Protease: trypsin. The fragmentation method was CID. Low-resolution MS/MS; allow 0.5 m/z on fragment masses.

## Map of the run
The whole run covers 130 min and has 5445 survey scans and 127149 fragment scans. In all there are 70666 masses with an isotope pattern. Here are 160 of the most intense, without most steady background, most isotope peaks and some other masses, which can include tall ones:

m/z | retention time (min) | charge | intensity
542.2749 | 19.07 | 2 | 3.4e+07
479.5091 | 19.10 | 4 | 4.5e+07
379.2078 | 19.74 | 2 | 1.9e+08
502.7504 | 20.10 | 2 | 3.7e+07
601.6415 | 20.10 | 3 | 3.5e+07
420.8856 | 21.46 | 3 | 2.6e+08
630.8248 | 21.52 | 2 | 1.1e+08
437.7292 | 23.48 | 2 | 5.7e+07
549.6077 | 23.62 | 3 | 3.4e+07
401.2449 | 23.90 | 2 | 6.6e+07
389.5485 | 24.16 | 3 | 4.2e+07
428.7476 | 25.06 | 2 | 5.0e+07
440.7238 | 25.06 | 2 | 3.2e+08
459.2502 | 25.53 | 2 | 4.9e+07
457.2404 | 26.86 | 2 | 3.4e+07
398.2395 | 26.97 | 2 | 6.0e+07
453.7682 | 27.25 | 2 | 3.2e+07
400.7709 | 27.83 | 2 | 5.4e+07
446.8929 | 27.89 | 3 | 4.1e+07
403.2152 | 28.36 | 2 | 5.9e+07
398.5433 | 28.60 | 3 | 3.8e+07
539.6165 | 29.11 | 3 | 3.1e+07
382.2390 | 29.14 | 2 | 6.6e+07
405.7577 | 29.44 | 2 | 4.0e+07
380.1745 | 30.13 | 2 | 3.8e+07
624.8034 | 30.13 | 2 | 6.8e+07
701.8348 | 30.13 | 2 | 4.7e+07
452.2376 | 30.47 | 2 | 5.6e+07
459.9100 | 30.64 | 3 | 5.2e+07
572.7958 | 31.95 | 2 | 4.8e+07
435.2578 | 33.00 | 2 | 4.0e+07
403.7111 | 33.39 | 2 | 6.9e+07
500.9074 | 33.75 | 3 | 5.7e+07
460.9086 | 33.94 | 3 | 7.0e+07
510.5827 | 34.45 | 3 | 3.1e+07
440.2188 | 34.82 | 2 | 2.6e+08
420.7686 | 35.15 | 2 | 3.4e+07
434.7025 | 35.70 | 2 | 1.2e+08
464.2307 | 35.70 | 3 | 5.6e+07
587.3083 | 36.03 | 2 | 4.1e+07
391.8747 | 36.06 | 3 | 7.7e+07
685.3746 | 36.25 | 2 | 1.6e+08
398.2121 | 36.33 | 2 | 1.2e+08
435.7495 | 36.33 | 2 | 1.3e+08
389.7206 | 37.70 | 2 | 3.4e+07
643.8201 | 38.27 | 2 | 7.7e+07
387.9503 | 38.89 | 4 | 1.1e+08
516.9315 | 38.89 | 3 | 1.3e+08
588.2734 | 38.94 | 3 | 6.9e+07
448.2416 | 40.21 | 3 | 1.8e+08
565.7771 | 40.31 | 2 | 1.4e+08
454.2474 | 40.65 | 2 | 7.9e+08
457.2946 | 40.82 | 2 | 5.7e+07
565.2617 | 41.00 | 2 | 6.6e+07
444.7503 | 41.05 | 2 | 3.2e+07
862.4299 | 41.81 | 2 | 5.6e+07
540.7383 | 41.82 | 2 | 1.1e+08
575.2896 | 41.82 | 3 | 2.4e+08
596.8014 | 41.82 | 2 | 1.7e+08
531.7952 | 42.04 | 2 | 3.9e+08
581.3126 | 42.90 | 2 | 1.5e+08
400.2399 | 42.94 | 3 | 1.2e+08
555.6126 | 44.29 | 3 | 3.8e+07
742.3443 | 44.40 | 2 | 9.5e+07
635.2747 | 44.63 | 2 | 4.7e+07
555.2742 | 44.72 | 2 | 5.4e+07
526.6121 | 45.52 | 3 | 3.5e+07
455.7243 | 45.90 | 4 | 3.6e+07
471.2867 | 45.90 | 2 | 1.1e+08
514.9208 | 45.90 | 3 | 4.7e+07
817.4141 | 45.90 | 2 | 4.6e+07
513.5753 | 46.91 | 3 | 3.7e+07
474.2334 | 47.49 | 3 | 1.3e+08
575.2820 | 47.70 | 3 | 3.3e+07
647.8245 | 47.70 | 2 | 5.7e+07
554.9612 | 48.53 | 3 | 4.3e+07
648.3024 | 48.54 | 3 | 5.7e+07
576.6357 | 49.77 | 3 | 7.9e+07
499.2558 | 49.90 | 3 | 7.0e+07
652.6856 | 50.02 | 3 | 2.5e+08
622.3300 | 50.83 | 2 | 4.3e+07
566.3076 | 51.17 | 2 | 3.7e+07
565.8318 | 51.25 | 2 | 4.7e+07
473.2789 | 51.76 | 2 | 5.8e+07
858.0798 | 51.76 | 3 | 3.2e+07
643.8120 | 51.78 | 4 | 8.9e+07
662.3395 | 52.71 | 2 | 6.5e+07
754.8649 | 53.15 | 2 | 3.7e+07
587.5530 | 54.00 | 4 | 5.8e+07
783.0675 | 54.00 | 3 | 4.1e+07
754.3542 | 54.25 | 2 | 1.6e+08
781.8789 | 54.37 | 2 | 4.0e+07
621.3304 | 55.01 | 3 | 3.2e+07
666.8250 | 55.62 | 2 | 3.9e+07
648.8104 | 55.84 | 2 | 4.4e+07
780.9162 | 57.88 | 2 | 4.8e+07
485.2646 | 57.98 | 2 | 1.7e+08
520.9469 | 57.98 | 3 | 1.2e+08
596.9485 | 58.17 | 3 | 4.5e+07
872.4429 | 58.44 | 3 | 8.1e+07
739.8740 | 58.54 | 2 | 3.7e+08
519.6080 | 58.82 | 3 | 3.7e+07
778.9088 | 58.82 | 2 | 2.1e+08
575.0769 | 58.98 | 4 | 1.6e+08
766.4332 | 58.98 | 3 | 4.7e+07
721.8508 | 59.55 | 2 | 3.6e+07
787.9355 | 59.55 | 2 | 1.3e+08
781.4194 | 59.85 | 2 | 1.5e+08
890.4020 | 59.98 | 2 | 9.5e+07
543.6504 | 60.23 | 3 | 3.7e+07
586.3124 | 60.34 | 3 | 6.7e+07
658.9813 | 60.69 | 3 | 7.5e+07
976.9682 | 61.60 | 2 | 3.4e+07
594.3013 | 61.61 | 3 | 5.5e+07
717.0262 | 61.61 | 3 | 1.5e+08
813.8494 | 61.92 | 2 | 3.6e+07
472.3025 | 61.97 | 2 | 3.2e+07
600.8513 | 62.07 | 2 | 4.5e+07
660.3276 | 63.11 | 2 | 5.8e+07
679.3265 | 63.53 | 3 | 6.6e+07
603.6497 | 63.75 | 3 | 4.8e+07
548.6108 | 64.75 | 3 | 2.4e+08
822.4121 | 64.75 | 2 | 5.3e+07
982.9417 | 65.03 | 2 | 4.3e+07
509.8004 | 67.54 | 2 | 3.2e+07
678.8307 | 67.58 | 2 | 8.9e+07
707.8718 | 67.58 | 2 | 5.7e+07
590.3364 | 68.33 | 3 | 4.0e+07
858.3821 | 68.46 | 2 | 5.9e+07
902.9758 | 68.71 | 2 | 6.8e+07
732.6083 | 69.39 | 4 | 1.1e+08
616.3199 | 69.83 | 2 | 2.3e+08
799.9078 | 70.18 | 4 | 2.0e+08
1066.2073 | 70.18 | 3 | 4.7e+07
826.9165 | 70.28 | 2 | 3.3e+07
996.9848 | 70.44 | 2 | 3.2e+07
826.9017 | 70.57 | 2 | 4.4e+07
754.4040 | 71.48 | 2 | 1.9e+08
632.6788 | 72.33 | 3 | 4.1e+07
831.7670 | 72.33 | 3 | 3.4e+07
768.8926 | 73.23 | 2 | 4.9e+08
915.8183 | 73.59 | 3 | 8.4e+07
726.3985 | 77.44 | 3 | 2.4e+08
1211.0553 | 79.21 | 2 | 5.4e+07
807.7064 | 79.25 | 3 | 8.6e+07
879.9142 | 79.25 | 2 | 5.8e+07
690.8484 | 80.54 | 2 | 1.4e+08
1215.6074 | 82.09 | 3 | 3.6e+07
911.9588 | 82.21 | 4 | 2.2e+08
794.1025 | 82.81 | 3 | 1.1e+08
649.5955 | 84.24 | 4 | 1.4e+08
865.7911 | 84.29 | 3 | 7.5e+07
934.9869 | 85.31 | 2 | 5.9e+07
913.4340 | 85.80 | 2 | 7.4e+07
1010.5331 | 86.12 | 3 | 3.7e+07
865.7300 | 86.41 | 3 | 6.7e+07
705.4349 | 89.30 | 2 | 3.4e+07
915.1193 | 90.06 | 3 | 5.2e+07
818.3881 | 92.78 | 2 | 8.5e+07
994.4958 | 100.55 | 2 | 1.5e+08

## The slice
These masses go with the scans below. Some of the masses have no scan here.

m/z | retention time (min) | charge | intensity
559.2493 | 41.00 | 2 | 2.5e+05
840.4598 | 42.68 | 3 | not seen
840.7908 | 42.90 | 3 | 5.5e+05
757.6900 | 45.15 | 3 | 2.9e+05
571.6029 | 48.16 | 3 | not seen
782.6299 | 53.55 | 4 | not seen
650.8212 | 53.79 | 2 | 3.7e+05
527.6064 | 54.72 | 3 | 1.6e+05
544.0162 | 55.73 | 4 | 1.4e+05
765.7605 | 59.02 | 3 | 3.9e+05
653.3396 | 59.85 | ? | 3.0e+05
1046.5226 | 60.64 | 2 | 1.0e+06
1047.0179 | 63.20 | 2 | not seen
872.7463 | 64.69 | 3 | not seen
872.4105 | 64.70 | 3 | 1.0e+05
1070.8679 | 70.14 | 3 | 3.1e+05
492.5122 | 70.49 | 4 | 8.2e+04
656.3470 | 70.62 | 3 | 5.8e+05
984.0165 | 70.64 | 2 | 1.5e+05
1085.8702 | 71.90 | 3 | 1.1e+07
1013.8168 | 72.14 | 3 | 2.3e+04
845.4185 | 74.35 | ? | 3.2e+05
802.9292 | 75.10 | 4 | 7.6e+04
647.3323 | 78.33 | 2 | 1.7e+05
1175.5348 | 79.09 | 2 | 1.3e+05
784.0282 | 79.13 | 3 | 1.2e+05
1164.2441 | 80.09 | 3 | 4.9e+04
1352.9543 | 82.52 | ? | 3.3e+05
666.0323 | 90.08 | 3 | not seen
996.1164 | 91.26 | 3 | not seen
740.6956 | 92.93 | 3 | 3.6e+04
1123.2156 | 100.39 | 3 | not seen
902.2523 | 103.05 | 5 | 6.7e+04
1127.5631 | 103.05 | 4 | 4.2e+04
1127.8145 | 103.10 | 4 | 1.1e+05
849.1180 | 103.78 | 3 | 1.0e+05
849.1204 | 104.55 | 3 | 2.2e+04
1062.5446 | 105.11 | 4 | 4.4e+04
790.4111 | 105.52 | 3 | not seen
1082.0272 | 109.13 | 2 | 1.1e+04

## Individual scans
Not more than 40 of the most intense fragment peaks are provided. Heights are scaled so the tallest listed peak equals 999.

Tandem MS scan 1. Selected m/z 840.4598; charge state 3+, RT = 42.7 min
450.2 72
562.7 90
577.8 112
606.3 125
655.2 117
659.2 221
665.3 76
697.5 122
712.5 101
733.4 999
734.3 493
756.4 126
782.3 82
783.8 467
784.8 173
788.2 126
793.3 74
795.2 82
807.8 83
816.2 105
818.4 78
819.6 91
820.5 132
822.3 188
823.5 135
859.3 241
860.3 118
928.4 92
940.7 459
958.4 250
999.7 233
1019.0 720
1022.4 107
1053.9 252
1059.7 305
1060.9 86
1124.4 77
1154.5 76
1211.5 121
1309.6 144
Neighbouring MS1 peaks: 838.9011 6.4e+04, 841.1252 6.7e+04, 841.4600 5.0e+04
Peptide: AVNQAGVGKPSDLAGPVVAETRPGTK
How sure: almost certain, 99%
Close rivals: none close
Peak labels: y6 = 659.2, y7 = 788.2, y8 = 859.3, y9 = 958.4, y11 = 1154.5, y11^2 = 577.8, y12 = 1211.5, y12^2 = 606.3, y15^2 = 756.4, y19^2 = 940.7, y21^2 = 1019.0, y22^2 = 1053.9, y24^3 = 783.8, b12 = 1124.4, b12^2 = 562.7, b14^2 = 655.2, b22^2 = 1059.7, y8+i = 860.3

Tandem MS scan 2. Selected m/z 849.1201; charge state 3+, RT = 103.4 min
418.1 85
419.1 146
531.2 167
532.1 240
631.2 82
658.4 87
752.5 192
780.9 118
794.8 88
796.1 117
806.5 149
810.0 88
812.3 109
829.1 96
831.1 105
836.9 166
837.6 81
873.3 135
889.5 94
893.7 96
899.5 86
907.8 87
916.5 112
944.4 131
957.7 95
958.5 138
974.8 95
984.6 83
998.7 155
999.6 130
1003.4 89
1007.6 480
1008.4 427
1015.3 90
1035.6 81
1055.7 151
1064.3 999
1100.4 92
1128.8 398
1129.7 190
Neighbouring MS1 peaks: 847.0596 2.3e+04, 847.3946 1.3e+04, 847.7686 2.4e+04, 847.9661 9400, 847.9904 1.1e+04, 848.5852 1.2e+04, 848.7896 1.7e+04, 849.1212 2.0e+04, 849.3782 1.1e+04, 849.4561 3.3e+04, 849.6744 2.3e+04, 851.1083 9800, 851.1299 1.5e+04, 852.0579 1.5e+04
Peptide: ELFLKEEISLLEDLNQVIEN[+0.9840]R
How sure: less likely, 35%
Close rivals: ELFLKEEISLLEDLN[+0.9840]QVIENR (less likely, 25%); ELFLKEEISLLEDLNQ[+0.9840]VIENR (less likely, 15%); ELFLKEEISLLEDLNQVIENR[+0.9840] (less likely, 10%); another sequence or form (less likely, 15%)
Positional isomers that this scan does not fully resolve.
Peak labels (top candidate): y3 = 419.1, y4 = 532.1, y7 = 873.3, y14^2 = 829.1, b7 = 889.5, b11^2 = 658.4, b14^2 = 836.9, b17^2 = 1007.6, b18^2 = 1064.3, b19^2 = 1128.8, b17-H2O^2 = 998.7, y5 or b5 = 631.2, y15^2 or b15^2 = 893.7, y16^2 or b16^2 = 958.5

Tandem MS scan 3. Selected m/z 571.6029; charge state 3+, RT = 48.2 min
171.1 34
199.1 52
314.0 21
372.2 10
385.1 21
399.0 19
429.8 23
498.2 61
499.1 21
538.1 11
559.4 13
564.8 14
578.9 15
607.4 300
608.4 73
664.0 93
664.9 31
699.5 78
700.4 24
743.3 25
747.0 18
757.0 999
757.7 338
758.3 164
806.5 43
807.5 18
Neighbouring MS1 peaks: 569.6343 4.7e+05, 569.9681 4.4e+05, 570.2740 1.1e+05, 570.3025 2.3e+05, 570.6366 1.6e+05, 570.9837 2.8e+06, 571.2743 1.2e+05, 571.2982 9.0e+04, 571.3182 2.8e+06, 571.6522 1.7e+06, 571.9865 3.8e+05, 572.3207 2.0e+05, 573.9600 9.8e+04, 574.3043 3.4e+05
Peptide: none found

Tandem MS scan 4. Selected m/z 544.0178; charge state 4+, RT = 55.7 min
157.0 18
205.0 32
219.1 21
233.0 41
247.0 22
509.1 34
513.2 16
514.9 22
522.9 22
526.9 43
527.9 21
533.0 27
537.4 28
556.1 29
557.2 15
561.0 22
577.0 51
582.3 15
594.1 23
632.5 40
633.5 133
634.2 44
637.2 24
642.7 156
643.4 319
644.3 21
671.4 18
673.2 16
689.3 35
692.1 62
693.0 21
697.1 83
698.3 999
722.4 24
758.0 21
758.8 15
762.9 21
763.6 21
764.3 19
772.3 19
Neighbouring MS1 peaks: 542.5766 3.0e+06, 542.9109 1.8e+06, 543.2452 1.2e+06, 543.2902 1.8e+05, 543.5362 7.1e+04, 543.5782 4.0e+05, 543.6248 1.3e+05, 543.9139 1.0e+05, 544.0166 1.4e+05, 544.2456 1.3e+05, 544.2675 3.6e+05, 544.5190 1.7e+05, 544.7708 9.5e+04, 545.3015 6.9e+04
Peptide: ASWTWGPEGQGAILLVNCDR
How sure: about even, 50%
Close rivals: another sequence or form (about even, 50%)
Peak labels: y10^2 = 537.4, b6 = 689.3

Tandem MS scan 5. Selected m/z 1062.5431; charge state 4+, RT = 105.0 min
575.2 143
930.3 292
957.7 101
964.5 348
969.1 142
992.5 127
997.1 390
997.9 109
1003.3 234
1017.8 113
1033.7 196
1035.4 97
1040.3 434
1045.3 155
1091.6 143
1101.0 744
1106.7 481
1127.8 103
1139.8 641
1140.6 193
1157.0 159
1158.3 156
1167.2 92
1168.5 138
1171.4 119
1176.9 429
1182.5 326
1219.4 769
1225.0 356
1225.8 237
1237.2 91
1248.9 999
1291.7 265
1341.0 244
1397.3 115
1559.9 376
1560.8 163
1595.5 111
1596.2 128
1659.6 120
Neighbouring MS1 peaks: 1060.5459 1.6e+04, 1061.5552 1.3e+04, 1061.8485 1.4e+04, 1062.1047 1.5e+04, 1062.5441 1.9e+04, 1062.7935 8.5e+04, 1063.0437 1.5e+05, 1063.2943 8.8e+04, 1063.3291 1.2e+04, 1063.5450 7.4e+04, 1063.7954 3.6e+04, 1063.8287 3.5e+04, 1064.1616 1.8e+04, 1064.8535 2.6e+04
Peptide: DFLQAQQVQAPVELYSDWLTVGHVDEFMTFIPIPGKK
How sure: highly likely, 90%
Close rivals: none close
Peak labels: y23^2 = 1341.0, y24^2 = 1397.3, y27^2 = 1559.9, y27^3 = 1040.3, y28^2 = 1595.5, y29^2 = 1659.6, y29^3 = 1106.7, y30^3 = 1139.8, y31^3 = 1182.5, y32^3 = 1225.0, y33^3 = 1248.9, y34^3 = 1291.7, b5 = 575.2, b8 = 930.3, b20^2 = 1167.2, y20^2 or b20-H2O^2 = 1158.3

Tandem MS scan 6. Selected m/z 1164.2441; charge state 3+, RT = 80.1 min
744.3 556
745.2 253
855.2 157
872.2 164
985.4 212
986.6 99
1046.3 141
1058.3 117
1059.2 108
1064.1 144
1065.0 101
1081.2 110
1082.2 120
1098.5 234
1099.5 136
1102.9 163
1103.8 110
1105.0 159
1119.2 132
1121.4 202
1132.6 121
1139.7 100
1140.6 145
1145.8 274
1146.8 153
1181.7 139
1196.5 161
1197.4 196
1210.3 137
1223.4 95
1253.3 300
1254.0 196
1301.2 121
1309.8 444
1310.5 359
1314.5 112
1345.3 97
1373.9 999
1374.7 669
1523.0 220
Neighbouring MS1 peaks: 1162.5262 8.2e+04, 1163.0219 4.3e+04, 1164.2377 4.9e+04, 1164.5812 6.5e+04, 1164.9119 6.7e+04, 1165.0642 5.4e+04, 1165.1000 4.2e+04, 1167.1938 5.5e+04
Peptide: VLHPPPDQENVQYADLDFEAILLQPSNSPDK at M+1
How sure: highly likely, 90%
Close rivals: none close
Peak labels: y7 = 744.3, y8 = 872.2, y9 = 985.4, y10 = 1098.5, y20^2 = 1132.6, b19^2 = 1105.0, b21^2 = 1196.5, b22^2 = 1253.3, b23^2 = 1309.8, b24^2 = 1373.9, b27^2 = 1523.0, y8-NH3 = 855.2, y7+i = 745.2, y10+i = 1099.5

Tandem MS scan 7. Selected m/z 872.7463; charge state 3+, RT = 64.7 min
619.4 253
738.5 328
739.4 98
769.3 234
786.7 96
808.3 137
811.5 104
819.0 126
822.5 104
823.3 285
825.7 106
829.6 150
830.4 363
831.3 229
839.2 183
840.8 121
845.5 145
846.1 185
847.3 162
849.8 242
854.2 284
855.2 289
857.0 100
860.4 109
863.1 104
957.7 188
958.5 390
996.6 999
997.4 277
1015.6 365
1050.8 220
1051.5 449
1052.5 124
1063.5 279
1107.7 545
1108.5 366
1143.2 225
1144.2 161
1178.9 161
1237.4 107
Peptide: AGMAAIADPHSQLDPNSMYQELQK at M+1
How sure: highly likely, 90%
Close rivals: none close
Peak labels: y6 = 808.3, y10^2 = 619.4, y14^2 = 840.8, y17^2 = 1015.6, y19^2 = 1107.7, y20^2 = 1143.2, y21^2 = 1178.9, b15^2 = 738.5, b17^2 = 839.2

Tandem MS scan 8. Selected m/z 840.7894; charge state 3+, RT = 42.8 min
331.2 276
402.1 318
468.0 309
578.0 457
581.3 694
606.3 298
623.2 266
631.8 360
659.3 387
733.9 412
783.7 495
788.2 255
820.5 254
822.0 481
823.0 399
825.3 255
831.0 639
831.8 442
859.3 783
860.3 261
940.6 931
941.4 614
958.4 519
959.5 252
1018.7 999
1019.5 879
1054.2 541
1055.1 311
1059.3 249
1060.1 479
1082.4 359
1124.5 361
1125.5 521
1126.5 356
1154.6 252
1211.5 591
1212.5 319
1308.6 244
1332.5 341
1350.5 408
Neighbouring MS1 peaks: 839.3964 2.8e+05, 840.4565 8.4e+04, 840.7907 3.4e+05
Peptide: AVNQAGVGKPSDLAGPVVAETRPGTK at M+1
How sure: about even, 40%
Close rivals: another sequence or form (about even, 60%)
Peak labels: y4 = 402.1, y6 = 659.3, y7 = 788.2, y8 = 859.3, y9 = 958.4, y11 = 1154.6, y12 = 1211.5, y12^2 = 606.3, y19^2 = 940.6, y21^2 = 1018.7, y22^2 = 1054.2, y24^3 = 783.7, b9 = 825.3, b12 = 1124.5, b14 = 1308.6, b18^2 = 831.0, b22^2 = 1059.3, b7-NH3 = 623.2, b18-H2O^2 = 822.0, y8+i = 860.3, y9+i = 959.5, y12+i = 1212.5

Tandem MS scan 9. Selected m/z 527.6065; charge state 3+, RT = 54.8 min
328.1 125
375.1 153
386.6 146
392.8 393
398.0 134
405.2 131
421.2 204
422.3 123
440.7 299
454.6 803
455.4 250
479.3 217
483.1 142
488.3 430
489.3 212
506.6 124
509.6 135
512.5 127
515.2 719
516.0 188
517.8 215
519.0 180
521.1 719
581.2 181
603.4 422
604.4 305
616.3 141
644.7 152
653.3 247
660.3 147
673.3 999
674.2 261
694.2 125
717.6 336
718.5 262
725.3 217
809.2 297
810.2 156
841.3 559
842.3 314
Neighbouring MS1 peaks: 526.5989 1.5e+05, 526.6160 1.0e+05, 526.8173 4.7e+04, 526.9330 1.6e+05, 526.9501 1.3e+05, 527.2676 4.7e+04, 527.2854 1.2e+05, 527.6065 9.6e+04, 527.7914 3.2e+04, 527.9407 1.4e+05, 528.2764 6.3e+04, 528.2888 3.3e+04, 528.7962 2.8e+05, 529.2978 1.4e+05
Peptide: RYTWSDVGQLVEK
How sure: almost certain, 99%
Close rivals: none close
Peak labels: y3 = 375.1, y4 = 488.3, y5 = 616.3, y6 = 673.3, y7^2 = 386.6, y10^2 = 581.2, b3 = 421.2, b5 = 694.2, b6 = 809.2, b6^2 = 405.2, b7^2 = 454.6, b8^2 = 483.1, b11^2 = 653.3, b12^2 = 717.6, y6+i = 674.2, b6+i = 810.2

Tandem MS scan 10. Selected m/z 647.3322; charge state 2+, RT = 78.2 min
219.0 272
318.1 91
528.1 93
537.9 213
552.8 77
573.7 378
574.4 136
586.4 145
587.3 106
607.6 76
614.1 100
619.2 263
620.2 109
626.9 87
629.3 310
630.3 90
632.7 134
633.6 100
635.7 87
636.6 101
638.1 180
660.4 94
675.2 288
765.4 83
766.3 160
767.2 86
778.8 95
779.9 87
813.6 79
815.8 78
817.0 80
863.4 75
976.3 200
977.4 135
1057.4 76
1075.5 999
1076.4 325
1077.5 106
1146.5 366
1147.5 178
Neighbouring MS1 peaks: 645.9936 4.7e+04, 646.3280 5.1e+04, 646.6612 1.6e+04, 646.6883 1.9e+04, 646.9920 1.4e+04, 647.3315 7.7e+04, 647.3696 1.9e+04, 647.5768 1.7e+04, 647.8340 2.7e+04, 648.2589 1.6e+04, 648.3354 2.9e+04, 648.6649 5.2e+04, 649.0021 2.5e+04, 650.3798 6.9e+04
Peptide: IGVEEFSTLVAE
How sure: almost certain, 99%
Close rivals: none close
Peak labels: y2 = 219.0, y3 = 318.1, y6 = 619.2, y7 = 766.3, b5 = 528.1, b6 = 675.2, b8 = 863.4, b9 = 976.3, b10 = 1075.5, b11 = 1146.5, b10-H2O = 1057.4, precursor-H2O^2 = 638.1, y6+i = 620.2, y7+i = 767.2, b9+i = 977.4, b10+i = 1076.4, b11+i = 1147.5

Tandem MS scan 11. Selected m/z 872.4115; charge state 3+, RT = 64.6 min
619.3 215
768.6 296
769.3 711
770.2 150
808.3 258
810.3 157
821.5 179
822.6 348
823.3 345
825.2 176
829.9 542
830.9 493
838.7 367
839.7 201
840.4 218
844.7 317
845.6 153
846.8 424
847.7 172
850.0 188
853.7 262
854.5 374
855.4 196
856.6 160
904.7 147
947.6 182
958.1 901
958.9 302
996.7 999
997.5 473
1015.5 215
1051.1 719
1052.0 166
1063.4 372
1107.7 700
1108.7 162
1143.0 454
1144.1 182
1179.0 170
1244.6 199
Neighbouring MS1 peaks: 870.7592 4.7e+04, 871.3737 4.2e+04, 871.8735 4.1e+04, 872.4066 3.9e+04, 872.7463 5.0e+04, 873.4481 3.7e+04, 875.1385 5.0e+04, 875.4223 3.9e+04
Peptide: AGMAAIADPHSQLDPNSMYQELQK
How sure: highly likely, 90%
Close rivals: none close
Peak labels: y6 = 808.3, y10^2 = 619.3, y16^2 = 958.1, y17^2 = 1015.5, y18^2 = 1051.1, y19^2 = 1107.7, y20^2 = 1143.0, y21^2 = 1179.0, b17^2 = 838.7, b18^2 = 904.7, y22^3 or b17-H2O^2 = 829.9

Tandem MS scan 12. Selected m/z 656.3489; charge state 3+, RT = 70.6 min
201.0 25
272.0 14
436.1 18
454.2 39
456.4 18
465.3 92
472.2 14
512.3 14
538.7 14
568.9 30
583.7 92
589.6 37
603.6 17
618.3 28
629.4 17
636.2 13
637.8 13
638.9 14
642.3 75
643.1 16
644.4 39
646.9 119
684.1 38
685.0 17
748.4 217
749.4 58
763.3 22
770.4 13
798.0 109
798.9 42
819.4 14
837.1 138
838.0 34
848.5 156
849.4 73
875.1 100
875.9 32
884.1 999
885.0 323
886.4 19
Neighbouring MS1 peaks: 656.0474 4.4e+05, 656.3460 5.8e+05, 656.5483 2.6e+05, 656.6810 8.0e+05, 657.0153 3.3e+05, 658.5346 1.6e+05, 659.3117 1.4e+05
Peptide: SIATVEMVIDGATGQLPHK
How sure: highly likely, 90%
Close rivals: none close
Peak labels: y11^2 = 568.9, y12^2 = 618.3, y13^2 = 684.1, y14^2 = 748.4, y15^2 = 798.0, y16^2 = 848.5, y17^2 = 884.1, b2 = 201.0, y17-H2O^2 = 875.1, y17-H2O^3 = 583.7, b5-H2O = 454.2

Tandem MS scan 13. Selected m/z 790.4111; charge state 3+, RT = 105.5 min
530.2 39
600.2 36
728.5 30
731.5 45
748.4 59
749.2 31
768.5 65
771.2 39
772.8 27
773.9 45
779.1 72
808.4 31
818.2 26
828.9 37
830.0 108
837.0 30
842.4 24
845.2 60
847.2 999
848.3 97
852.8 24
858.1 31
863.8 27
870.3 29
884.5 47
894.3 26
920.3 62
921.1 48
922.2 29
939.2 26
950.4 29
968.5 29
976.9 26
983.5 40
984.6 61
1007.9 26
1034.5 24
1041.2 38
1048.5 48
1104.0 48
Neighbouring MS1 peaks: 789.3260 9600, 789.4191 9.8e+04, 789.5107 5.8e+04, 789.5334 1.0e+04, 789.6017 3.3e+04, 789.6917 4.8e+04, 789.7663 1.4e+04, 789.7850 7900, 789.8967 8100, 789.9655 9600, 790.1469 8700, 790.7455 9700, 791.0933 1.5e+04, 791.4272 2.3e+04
Peptide: NWLLFACHVTNEVAQLIQGGR
How sure: more likely than not, 80%
Close rivals: another sequence or form (less likely, 20%)
Peak labels: y5 = 530.2, y7 = 771.2, y8 = 842.4, b15^2 = 863.8, b17^2 = 976.9

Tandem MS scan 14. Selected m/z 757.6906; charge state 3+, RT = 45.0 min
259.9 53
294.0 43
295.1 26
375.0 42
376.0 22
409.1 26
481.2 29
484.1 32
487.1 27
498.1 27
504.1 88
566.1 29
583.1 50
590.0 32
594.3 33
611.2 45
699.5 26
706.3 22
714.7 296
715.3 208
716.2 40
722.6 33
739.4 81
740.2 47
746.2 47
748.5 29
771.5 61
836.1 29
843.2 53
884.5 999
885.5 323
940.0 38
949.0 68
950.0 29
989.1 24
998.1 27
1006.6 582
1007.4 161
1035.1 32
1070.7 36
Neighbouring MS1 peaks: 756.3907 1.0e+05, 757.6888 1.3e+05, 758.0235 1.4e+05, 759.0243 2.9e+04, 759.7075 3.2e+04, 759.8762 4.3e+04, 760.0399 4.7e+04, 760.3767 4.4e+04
Peptide: MQDEPELPGSPEATETRVER
How sure: highly likely, 90%
Close rivals: none close
Peak labels: y8^2 = 481.2, y10^2 = 594.3, y13^2 = 714.7, y16^2 = 884.5, y17^2 = 949.0, y18^2 = 1006.6, b2 = 259.9, b3 = 375.0, b4 = 504.1, b7 = 843.2, b4-NH3 = 487.1, b5-H2O = 583.1

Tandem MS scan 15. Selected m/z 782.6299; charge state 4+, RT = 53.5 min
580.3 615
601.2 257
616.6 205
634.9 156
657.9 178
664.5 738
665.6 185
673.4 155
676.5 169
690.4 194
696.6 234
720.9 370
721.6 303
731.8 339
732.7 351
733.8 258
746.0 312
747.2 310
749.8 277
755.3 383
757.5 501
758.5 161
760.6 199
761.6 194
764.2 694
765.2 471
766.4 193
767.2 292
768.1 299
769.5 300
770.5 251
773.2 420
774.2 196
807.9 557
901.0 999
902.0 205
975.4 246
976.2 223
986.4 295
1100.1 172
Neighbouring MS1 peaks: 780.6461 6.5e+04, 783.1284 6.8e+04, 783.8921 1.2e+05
Peptide: YKENYMSQLGIWSSIPDRPEHFHHR
How sure: highly likely, 90%
Close rivals: none close
Peak labels: y11^2 = 720.9, y12^2 = 764.2, y13^2 = 807.9, y14^3 = 601.2, y16^2 = 986.4, y16^3 = 657.9, y19^3 = 767.2, b12^2 = 757.5, b11^2 or y10^2 = 664.5, y14^2 or b15^2 = 901.0

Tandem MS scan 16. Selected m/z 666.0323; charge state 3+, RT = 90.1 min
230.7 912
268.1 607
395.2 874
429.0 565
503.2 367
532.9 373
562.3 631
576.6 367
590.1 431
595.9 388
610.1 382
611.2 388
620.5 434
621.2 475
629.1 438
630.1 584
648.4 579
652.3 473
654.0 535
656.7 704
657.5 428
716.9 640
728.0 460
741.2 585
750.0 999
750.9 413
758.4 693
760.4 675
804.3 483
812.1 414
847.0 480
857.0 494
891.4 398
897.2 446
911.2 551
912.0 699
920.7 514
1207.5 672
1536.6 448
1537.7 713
Peptide: [+210.1984]-GNVQERPSETIDRER
How sure: highly likely, 85%
Close rivals: another sequence or form (less likely, 15%)
Peak labels: y3^2 = 230.7, y8^2 = 503.2, y10^2 = 630.1, y12^2 = 758.4, b1 = 268.1, b9 = 1207.5, b13^2 = 847.0

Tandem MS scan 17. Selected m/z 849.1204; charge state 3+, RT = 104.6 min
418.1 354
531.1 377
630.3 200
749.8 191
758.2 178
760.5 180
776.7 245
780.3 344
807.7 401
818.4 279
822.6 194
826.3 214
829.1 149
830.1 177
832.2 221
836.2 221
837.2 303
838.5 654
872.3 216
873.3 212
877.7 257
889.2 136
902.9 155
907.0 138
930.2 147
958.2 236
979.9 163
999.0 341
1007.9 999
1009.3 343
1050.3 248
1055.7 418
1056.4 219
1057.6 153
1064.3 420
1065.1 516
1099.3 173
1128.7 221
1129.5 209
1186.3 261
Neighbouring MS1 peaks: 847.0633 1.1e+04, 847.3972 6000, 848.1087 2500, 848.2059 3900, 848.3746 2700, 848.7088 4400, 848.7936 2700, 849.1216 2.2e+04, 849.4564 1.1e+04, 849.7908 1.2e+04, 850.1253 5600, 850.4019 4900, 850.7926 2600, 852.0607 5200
Peptide: ELFLKEEISLLEDLNQVIENR at M+1
How sure: about even, 45%
Close rivals: ELFLKEEISLLEDLN[+0.9840]QVIENR (less likely, 35%); another sequence or form (less likely, 20%)
A deamidated peptide is hard to tell from a heavier isotope of the unmodified one.
Peak labels (top candidate): y3 = 418.1, y4 = 531.1, y5 = 630.3, y6 = 758.2, y7 = 872.3, b6 = 760.5, b7 = 889.2, b13^2 = 780.3, b14^2 = 837.2, b16^2 = 958.2, b17^2 = 1007.9, b18^2 = 1064.3, b19^2 = 1128.7

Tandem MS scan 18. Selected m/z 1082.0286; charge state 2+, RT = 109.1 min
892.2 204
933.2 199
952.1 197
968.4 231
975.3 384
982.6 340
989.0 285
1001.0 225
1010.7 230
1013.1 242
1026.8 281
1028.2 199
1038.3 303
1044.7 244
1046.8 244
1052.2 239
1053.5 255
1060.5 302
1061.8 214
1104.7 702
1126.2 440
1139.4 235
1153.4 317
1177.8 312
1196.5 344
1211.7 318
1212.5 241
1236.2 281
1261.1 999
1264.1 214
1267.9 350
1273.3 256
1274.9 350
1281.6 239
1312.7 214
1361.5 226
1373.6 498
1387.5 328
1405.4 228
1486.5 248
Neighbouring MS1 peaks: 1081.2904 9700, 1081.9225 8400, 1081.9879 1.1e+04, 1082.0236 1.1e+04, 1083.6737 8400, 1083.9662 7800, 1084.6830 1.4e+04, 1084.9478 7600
Peptide: LVYMGLLGYCTGLMDNMLR
How sure: about even, 50%
Close rivals: another sequence or form (about even, 50%)
Peak labels: y7 = 892.2, y10 = 1153.4, y12 = 1373.6, y13 = 1486.5, b11-H2O = 1196.5

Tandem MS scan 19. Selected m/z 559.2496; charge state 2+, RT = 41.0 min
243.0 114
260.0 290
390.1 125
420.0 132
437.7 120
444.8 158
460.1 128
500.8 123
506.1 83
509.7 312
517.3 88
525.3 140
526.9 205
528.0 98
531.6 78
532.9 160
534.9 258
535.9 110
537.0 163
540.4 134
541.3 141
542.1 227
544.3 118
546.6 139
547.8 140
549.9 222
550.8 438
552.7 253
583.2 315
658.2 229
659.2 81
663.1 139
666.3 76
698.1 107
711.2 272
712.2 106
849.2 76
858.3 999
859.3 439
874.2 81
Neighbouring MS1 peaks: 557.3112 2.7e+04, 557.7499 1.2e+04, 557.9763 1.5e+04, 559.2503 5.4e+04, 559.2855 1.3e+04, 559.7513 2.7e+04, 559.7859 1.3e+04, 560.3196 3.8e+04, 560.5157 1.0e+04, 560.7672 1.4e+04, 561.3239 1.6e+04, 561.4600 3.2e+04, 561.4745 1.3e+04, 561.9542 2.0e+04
Peptide: VC[+57.0215]FQYMNR
How sure: almost certain, 99%
Close rivals: none close
Peak labels: y3 = 420.0, y4 = 583.2, y5 = 711.2, y6 = 858.3, y7^2 = 509.7, b2 = 260.0, b5 = 698.1, y5+i = 712.2, y6+i = 859.3

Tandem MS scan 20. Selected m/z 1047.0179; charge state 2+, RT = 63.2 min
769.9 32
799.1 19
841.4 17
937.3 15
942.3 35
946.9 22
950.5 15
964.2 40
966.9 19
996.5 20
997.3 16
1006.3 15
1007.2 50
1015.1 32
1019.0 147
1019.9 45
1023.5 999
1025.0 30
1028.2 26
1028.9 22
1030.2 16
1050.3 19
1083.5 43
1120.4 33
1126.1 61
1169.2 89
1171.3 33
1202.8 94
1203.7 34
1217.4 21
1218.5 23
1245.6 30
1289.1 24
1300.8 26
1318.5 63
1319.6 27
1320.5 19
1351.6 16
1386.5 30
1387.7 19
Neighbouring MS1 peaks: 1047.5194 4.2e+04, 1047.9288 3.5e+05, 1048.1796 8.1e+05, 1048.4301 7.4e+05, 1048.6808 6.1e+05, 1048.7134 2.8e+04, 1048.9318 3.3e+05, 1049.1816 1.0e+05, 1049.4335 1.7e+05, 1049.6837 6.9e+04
Peptide: VAEFNN[+0.9840]VTPLSEEEVTSVK
How sure: about even, 40%
Close rivals: VAEFN[+0.9840]NVTPLSEEEVTSVK (less likely, 30%); another sequence or form (less likely, 30%)
Positional isomers that this scan does not fully resolve.
Peak labels (top candidate): y9 = 1007.2, y10 = 1120.4, y11 = 1217.4, y12 = 1318.5, y12+i = 1319.6

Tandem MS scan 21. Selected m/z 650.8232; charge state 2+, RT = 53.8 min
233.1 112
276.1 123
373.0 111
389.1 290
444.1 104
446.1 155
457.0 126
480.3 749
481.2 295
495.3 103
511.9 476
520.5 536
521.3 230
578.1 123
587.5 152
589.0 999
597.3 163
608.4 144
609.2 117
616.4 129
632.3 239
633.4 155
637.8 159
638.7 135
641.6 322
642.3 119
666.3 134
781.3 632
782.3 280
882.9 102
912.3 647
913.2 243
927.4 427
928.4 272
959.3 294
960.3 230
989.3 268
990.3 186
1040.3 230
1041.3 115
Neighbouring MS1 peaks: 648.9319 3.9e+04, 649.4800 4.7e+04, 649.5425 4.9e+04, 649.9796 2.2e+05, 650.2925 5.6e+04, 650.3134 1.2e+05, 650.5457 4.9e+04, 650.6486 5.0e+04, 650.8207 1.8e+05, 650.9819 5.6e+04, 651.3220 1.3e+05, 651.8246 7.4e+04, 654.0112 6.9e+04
Peptide: FLQMN[+0.9840]GYAVTR
How sure: highly likely, 95%
Close rivals: none close
Peak labels: y2 = 276.1, y4 = 446.1, y5 = 609.2, y6 = 666.3, y7 = 781.3, y8 = 912.3, y9 = 1040.3, y9^2 = 520.5, b3 = 389.1, y9-H2O^2 = 511.9, a2 = 233.1, precursor-H2O^2 = 641.6, y7+i = 782.3, y8+i = 913.2, y9+i = 1041.3

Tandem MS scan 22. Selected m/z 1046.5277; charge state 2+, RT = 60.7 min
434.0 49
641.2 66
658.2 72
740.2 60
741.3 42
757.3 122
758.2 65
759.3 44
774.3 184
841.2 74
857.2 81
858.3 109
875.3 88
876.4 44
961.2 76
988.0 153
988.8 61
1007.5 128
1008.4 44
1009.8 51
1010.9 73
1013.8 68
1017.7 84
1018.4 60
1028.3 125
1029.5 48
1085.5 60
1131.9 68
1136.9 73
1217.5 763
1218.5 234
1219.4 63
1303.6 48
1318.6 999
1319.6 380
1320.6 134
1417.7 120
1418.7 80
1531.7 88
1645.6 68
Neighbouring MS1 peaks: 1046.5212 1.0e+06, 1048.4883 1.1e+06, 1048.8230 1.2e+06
Peptide: VAEFNNVTPLSEEEVTSVK
How sure: highly likely, 90%
Close rivals: none close
Peak labels: y9 = 1007.5, y11 = 1217.5, y12 = 1318.6, y13 = 1417.7, y14 = 1531.7, b7 = 774.3, b8 = 875.3, b10 = 1085.5, y18-H2O^2 = 988.0, b6-NH3 = 658.2, b7-NH3 = 757.3, b8-H2O = 857.2, b8-NH3 = 858.3, b7-NH3+i = 758.2, b8+i = 876.4, y9+i = 1008.4, y11+i = 1218.5, y12+i = 1319.6, y13+i = 1418.7

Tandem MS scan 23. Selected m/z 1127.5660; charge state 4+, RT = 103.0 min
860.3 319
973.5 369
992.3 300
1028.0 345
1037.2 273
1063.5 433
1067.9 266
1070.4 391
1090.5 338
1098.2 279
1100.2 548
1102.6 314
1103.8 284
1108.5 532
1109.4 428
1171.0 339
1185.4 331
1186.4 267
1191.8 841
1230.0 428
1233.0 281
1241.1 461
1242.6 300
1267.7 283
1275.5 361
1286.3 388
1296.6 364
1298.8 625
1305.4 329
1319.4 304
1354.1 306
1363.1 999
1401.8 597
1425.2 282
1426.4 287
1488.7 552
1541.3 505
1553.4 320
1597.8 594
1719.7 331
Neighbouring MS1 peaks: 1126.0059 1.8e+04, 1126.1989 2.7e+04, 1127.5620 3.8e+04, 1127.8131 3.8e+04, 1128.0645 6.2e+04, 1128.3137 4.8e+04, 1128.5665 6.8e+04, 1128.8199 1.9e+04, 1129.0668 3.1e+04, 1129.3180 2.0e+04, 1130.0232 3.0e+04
Peptide: RAAPFNNWLDGAIEDLQDVWLVHSVEETQSLLTAHEQFK
How sure: highly likely, 90%
Close rivals: none close
Peak labels: y7 = 860.3, y8 = 973.5, y17^2 = 992.3, y19^2 = 1098.2, y20^2 = 1191.8, y21^2 = 1241.1, y22^2 = 1298.8, y23^2 = 1363.1, y26^2 = 1541.3, y26^3 = 1028.0, y27^2 = 1597.8, y29^3 = 1108.5, y30^2 = 1719.7, b9 = 1070.4, b10 = 1185.4, b11 = 1242.6, b13 = 1426.4, b19^2 = 1063.5, b26^2 = 1488.7, b27^2 = 1553.4, b10+i = 1186.4

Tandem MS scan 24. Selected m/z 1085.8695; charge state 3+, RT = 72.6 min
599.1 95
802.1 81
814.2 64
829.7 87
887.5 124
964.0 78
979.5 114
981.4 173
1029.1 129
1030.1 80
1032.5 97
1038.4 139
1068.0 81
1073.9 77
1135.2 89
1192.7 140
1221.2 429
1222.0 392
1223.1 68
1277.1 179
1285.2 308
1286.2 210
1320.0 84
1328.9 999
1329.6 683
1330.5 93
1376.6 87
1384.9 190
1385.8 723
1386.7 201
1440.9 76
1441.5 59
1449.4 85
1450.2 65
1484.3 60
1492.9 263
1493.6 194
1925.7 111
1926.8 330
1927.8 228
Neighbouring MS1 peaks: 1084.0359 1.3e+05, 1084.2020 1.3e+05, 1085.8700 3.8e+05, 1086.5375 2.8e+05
Peptide: AAQSQLSQGDLVVAIDGVNTDTMTHLEAQNK at M+1
How sure: highly likely, 90%
Close rivals: none close
Peak labels: y15^2 = 829.7, y16^2 = 887.5, y18^2 = 979.5, y19^2 = 1029.1, y21^2 = 1135.2, y22^2 = 1192.7, y23^2 = 1221.2, y24^2 = 1285.2, y25^2 = 1328.9, y26^2 = 1384.9, y27^2 = 1449.4, y28^2 = 1492.9, y29^3 = 1038.4, b6 = 599.1, b8 = 814.2, b25^2 = 1277.1, y25-H2O^2 or y25-NH3^2 = 1320.0, y26-H2O^2 or y26-NH3^2 = 1376.6

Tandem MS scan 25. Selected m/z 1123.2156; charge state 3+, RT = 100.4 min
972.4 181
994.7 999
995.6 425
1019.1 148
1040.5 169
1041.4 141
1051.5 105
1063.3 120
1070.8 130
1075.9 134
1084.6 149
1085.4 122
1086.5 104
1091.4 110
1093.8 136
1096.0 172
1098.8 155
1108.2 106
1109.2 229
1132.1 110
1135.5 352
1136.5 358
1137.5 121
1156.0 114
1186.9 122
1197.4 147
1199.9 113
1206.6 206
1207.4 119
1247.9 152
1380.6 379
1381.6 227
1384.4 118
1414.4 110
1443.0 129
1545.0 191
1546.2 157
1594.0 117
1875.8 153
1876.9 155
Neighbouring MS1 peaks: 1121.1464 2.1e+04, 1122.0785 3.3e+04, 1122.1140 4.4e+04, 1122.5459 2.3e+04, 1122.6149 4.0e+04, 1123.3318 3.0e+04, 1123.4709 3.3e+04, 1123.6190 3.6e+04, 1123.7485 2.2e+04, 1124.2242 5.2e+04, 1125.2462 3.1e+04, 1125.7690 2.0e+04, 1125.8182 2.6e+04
Peptide: DFRDYLMSTHFWGPVANWGLPIAAINDMK at M+2
How sure: about even, 60%
Close rivals: another sequence or form (about even, 40%)
Peak labels: y9 = 972.4, y13 = 1443.0, y28^3 = 1084.6, b20^2 = 1197.4, b27^2 = 1545.0, b19-H2O^2 = 1132.1

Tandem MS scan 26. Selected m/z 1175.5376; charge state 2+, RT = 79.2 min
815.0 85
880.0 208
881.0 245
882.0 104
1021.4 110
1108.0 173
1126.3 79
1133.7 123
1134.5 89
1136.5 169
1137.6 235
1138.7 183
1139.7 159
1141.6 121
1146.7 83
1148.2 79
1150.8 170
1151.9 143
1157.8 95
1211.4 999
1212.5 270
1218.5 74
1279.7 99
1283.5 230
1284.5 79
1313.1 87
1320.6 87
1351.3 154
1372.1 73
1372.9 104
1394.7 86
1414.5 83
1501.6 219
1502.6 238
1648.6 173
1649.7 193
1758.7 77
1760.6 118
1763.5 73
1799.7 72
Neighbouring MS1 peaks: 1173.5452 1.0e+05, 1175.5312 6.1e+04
Peptide: GAEGSSNVFSMFDQTQIQEFK
How sure: highly likely, 90%
Close rivals: none close
Peak labels: y8 = 1021.4, y9 = 1136.5, y10 = 1283.5, y11 = 1414.5, y12 = 1501.6, y13 = 1648.6, b17 = 1799.7, y10+i = 1284.5, y12+i = 1502.6, y13+i = 1649.7

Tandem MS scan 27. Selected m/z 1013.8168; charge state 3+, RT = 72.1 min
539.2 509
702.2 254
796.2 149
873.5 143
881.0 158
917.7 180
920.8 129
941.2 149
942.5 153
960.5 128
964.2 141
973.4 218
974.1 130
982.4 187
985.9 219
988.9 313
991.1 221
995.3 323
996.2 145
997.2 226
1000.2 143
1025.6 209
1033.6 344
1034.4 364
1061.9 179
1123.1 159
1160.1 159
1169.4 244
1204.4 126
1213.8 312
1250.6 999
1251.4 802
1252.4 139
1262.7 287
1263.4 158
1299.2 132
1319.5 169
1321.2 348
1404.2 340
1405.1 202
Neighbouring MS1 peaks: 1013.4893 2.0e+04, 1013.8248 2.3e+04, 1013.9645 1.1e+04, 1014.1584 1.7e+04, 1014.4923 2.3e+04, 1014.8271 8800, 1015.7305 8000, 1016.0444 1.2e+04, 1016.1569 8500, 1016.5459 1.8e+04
Peptide: SGDAAIVEMVPGKPM[+15.9949]C[+57.0215]VESFSQYPPLGR at M+1
How sure: about even, 55%
Close rivals: another sequence or form (about even, 45%)
Peak labels: y5 = 539.2, y6 = 702.2, y18^2 = 1033.6, y22^2 = 1262.7, y23^2 = 1319.5, b10 = 973.4, b20^2 = 1061.9, b22^2 = 1169.4, b23^2 = 1250.6, b24^2 = 1299.2, b26^2 = 1404.2, b22-H2O^2 = 1160.1

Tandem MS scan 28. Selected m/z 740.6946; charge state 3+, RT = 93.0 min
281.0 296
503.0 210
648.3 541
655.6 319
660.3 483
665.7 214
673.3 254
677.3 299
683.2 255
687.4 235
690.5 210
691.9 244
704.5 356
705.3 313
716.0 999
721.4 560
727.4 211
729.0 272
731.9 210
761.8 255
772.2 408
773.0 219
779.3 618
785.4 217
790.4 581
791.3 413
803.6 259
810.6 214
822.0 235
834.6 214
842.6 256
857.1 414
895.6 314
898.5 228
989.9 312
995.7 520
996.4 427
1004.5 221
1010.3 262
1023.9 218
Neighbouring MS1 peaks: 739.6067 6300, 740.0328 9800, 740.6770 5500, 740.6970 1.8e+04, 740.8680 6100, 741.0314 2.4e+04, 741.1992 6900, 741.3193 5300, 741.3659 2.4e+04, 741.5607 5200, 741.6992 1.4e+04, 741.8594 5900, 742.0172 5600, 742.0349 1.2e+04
Peptide: LVYMGLLGYC[+57.0215]TGLMDNMLR
How sure: highly likely, 90%
Close rivals: none close
Peak labels: y5 = 648.3, y6 = 779.3, y11^2 = 687.4, y12^2 = 716.0, y13^2 = 772.2, y17^2 = 1004.5, b6 = 677.3, b7 = 790.4, b13^2 = 721.4, b18^2 = 1023.9

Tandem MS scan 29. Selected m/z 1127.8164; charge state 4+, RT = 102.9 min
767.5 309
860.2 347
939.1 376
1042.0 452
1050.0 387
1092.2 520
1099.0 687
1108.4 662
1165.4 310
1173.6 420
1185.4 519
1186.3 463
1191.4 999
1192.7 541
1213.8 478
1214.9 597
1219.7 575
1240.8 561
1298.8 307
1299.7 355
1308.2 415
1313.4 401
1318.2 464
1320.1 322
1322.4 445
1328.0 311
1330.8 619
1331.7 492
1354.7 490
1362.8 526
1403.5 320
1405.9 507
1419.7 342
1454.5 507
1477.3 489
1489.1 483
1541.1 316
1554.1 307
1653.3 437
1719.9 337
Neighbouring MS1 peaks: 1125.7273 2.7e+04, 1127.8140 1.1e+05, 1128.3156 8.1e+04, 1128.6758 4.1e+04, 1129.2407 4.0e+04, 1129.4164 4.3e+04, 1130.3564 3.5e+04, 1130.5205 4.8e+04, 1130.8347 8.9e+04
Peptide: RAAPFNNWLDGAIEDLQDVWLVHSVEETQSLLTAHEQFK at M+1
How sure: more likely than not, 75%
Close rivals: RAAPFNNWLDGAIEDLQ[+0.9840]DVWLVHSVEETQSLLTAHEQFK (less likely, 10%); another sequence or form (less likely, 15%)
A deamidated peptide is hard to tell from a heavier isotope of the unmodified one.
Peak labels (top candidate): y7 = 860.2, y10 = 1173.6, y19^2 = 1099.0, y20^2 = 1191.4, y22^2 = 1298.8, y23^2 = 1362.8, y24^2 = 1419.7, y26^2 = 1541.1, y29^3 = 1108.4, b10 = 1185.4, b26^2 = 1489.1, b38^3 = 1454.5, b10+i = 1186.3

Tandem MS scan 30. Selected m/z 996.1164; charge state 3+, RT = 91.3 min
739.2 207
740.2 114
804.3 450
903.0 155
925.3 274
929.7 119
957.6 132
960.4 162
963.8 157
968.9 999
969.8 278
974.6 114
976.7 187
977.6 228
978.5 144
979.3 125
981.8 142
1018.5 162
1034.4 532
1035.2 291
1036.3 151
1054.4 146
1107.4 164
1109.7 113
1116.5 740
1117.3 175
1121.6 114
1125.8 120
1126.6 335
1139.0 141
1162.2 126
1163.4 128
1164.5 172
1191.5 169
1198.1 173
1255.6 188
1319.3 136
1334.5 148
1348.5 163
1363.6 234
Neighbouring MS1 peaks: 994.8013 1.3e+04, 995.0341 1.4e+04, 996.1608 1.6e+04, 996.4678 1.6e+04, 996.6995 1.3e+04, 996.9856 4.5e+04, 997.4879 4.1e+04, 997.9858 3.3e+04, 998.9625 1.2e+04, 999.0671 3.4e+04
Peptide: DLGSVQGFEETNKSERTESLEGDDESK
How sure: about even, 60%
Close rivals: C[+57.0215]FTGYTGQRC[+57.0215]EHLTLTSYAVDSYEK (less likely, 10%); another sequence or form (less likely, 30%)
Another sequence also explains some of the peaks.
Peak labels (top candidate): b8 = 804.3, b11 = 1163.4, y11-H2O = 1191.5

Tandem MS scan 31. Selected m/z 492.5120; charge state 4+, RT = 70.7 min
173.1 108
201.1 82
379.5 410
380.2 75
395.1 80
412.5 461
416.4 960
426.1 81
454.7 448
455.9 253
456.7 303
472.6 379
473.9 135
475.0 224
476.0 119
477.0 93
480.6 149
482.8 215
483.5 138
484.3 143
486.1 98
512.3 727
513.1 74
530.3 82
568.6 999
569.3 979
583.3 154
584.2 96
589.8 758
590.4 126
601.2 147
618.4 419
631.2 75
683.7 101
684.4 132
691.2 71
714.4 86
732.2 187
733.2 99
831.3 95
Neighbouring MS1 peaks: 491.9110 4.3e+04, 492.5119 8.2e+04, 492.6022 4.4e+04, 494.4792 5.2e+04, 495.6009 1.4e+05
The same neutral mass as scan 12, in a different charge state and at about the same time. Recurring here: scan 12's b2, y11^2, y12^2 and y13^2.
Peptide: SIATVEMVIDGATGQLPHK
How sure: highly likely, 90%
Close rivals: none close
Peak labels: y9^2 = 454.7, y10^2 = 512.3, y11^2 = 568.6, y11^3 = 379.5, y12^2 = 618.4, y12^3 = 412.5, y13^2 = 683.7, y17^3 = 589.8, b2 = 201.1, b6 = 601.2, b7 = 732.2, b8 = 831.3, b9^2 = 472.6, b10^2 = 530.3, b6-H2O = 583.3, b7-H2O = 714.4, a2 = 173.1, b7+i = 733.2

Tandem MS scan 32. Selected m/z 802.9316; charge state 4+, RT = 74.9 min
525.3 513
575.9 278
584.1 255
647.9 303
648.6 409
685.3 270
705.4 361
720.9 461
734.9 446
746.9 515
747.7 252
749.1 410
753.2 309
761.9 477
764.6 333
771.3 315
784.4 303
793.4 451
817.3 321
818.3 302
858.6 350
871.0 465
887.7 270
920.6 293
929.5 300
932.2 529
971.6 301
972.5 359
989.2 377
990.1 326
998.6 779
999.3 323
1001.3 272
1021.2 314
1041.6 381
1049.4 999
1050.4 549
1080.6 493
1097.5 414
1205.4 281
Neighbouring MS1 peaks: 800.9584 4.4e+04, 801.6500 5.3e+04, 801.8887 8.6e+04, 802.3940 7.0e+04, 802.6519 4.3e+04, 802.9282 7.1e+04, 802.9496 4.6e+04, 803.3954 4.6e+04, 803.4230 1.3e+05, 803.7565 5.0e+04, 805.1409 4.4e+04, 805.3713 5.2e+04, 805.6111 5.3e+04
Peptide: TLAVKPLSETTDLVFTGVSVTPDPQDPGPVK
How sure: about even, 60%
Close rivals: another sequence or form (about even, 40%)
Peak labels: y10 = 1049.4, y11^2 = 575.9, y15^2 = 746.9, y17^2 = 871.0, y18^2 = 920.6, b13^2 = 685.3, b14^2 = 734.9, b17^2 = 887.7, b21^2 = 1080.6, y10+i = 1050.4

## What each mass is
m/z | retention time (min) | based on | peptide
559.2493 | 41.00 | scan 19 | VC[+57.0215]FQYMNR
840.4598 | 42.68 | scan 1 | AVNQAGVGKPSDLAGPVVAETRPGTK
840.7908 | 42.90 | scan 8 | AVNQAGVGKPSDLAGPVVAETRPGTK at M+1 (only a guess)
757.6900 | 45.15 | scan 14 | MQDEPELPGSPEATETRVER
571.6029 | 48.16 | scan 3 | unlabelled
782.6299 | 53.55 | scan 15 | YKENYMSQLGIWSSIPDRPEHFHHR
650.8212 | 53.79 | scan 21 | FLQMN[+0.9840]GYAVTR
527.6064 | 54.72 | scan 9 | RYTWSDVGQLVEK
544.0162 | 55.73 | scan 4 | ASWTWGPEGQGAILLVNCDR (only a guess)
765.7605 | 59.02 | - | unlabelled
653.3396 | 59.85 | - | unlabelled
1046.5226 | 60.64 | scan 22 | VAEFNNVTPLSEEEVTSVK
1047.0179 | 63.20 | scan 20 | VAEFNN[+0.9840]VTPLSEEEVTSVK (only a guess)
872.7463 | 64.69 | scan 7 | AGMAAIADPHSQLDPNSMYQELQK at M+1
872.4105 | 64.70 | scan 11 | AGMAAIADPHSQLDPNSMYQELQK
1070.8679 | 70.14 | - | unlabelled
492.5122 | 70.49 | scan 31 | SIATVEMVIDGATGQLPHK
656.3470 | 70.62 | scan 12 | SIATVEMVIDGATGQLPHK
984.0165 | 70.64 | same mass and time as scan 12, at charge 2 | SIATVEMVIDGATGQLPHK
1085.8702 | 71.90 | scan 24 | AAQSQLSQGDLVVAIDGVNTDTMTHLEAQNK at M+1
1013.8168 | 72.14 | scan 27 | SGDAAIVEMVPGKPM[+15.9949]C[+57.0215]VESFSQYPPLGR at M+1 (uncertain)
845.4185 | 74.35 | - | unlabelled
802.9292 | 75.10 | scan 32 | TLAVKPLSETTDLVFTGVSVTPDPQDPGPVK (uncertain)
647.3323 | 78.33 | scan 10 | IGVEEFSTLVAE
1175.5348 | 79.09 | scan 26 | GAEGSSNVFSMFDQTQIQEFK
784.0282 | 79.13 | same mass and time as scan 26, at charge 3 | GAEGSSNVFSMFDQTQIQEFK
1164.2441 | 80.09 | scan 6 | VLHPPPDQENVQYADLDFEAILLQPSNSPDK at M+1
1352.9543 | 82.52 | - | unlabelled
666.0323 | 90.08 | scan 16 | [+210.1984]-GNVQERPSETIDRER
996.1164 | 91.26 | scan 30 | DLGSVQGFEETNKSERTESLEGDDESK (uncertain)
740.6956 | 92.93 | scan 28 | LVYMGLLGYC[+57.0215]TGLMDNMLR
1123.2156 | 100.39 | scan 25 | DFRDYLMSTHFWGPVANWGLPIAAINDMK at M+2 (uncertain)
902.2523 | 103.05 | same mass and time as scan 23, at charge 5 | RAAPFNNWLDGAIEDLQDVWLVHSVEETQSLLTAHEQFK
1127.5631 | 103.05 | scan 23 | RAAPFNNWLDGAIEDLQDVWLVHSVEETQSLLTAHEQFK
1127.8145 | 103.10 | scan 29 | RAAPFNNWLDGAIEDLQDVWLVHSVEETQSLLTAHEQFK at M+1 (uncertain)
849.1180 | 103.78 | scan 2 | ELFLKEEISLLEDLNQVIEN[+0.9840]R (site uncertain)
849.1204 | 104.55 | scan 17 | ELFLKEEISLLEDLNQVIENR at M+1 (uncertain)
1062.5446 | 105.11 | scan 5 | DFLQAQQVQAPVELYSDWLTVGHVDEFMTFIPIPGKK
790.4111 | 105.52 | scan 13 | NWLLFACHVTNEVAQLIQGGR (uncertain)
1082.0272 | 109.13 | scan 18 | LVYMGLLGYCTGLMDNMLR (uncertain)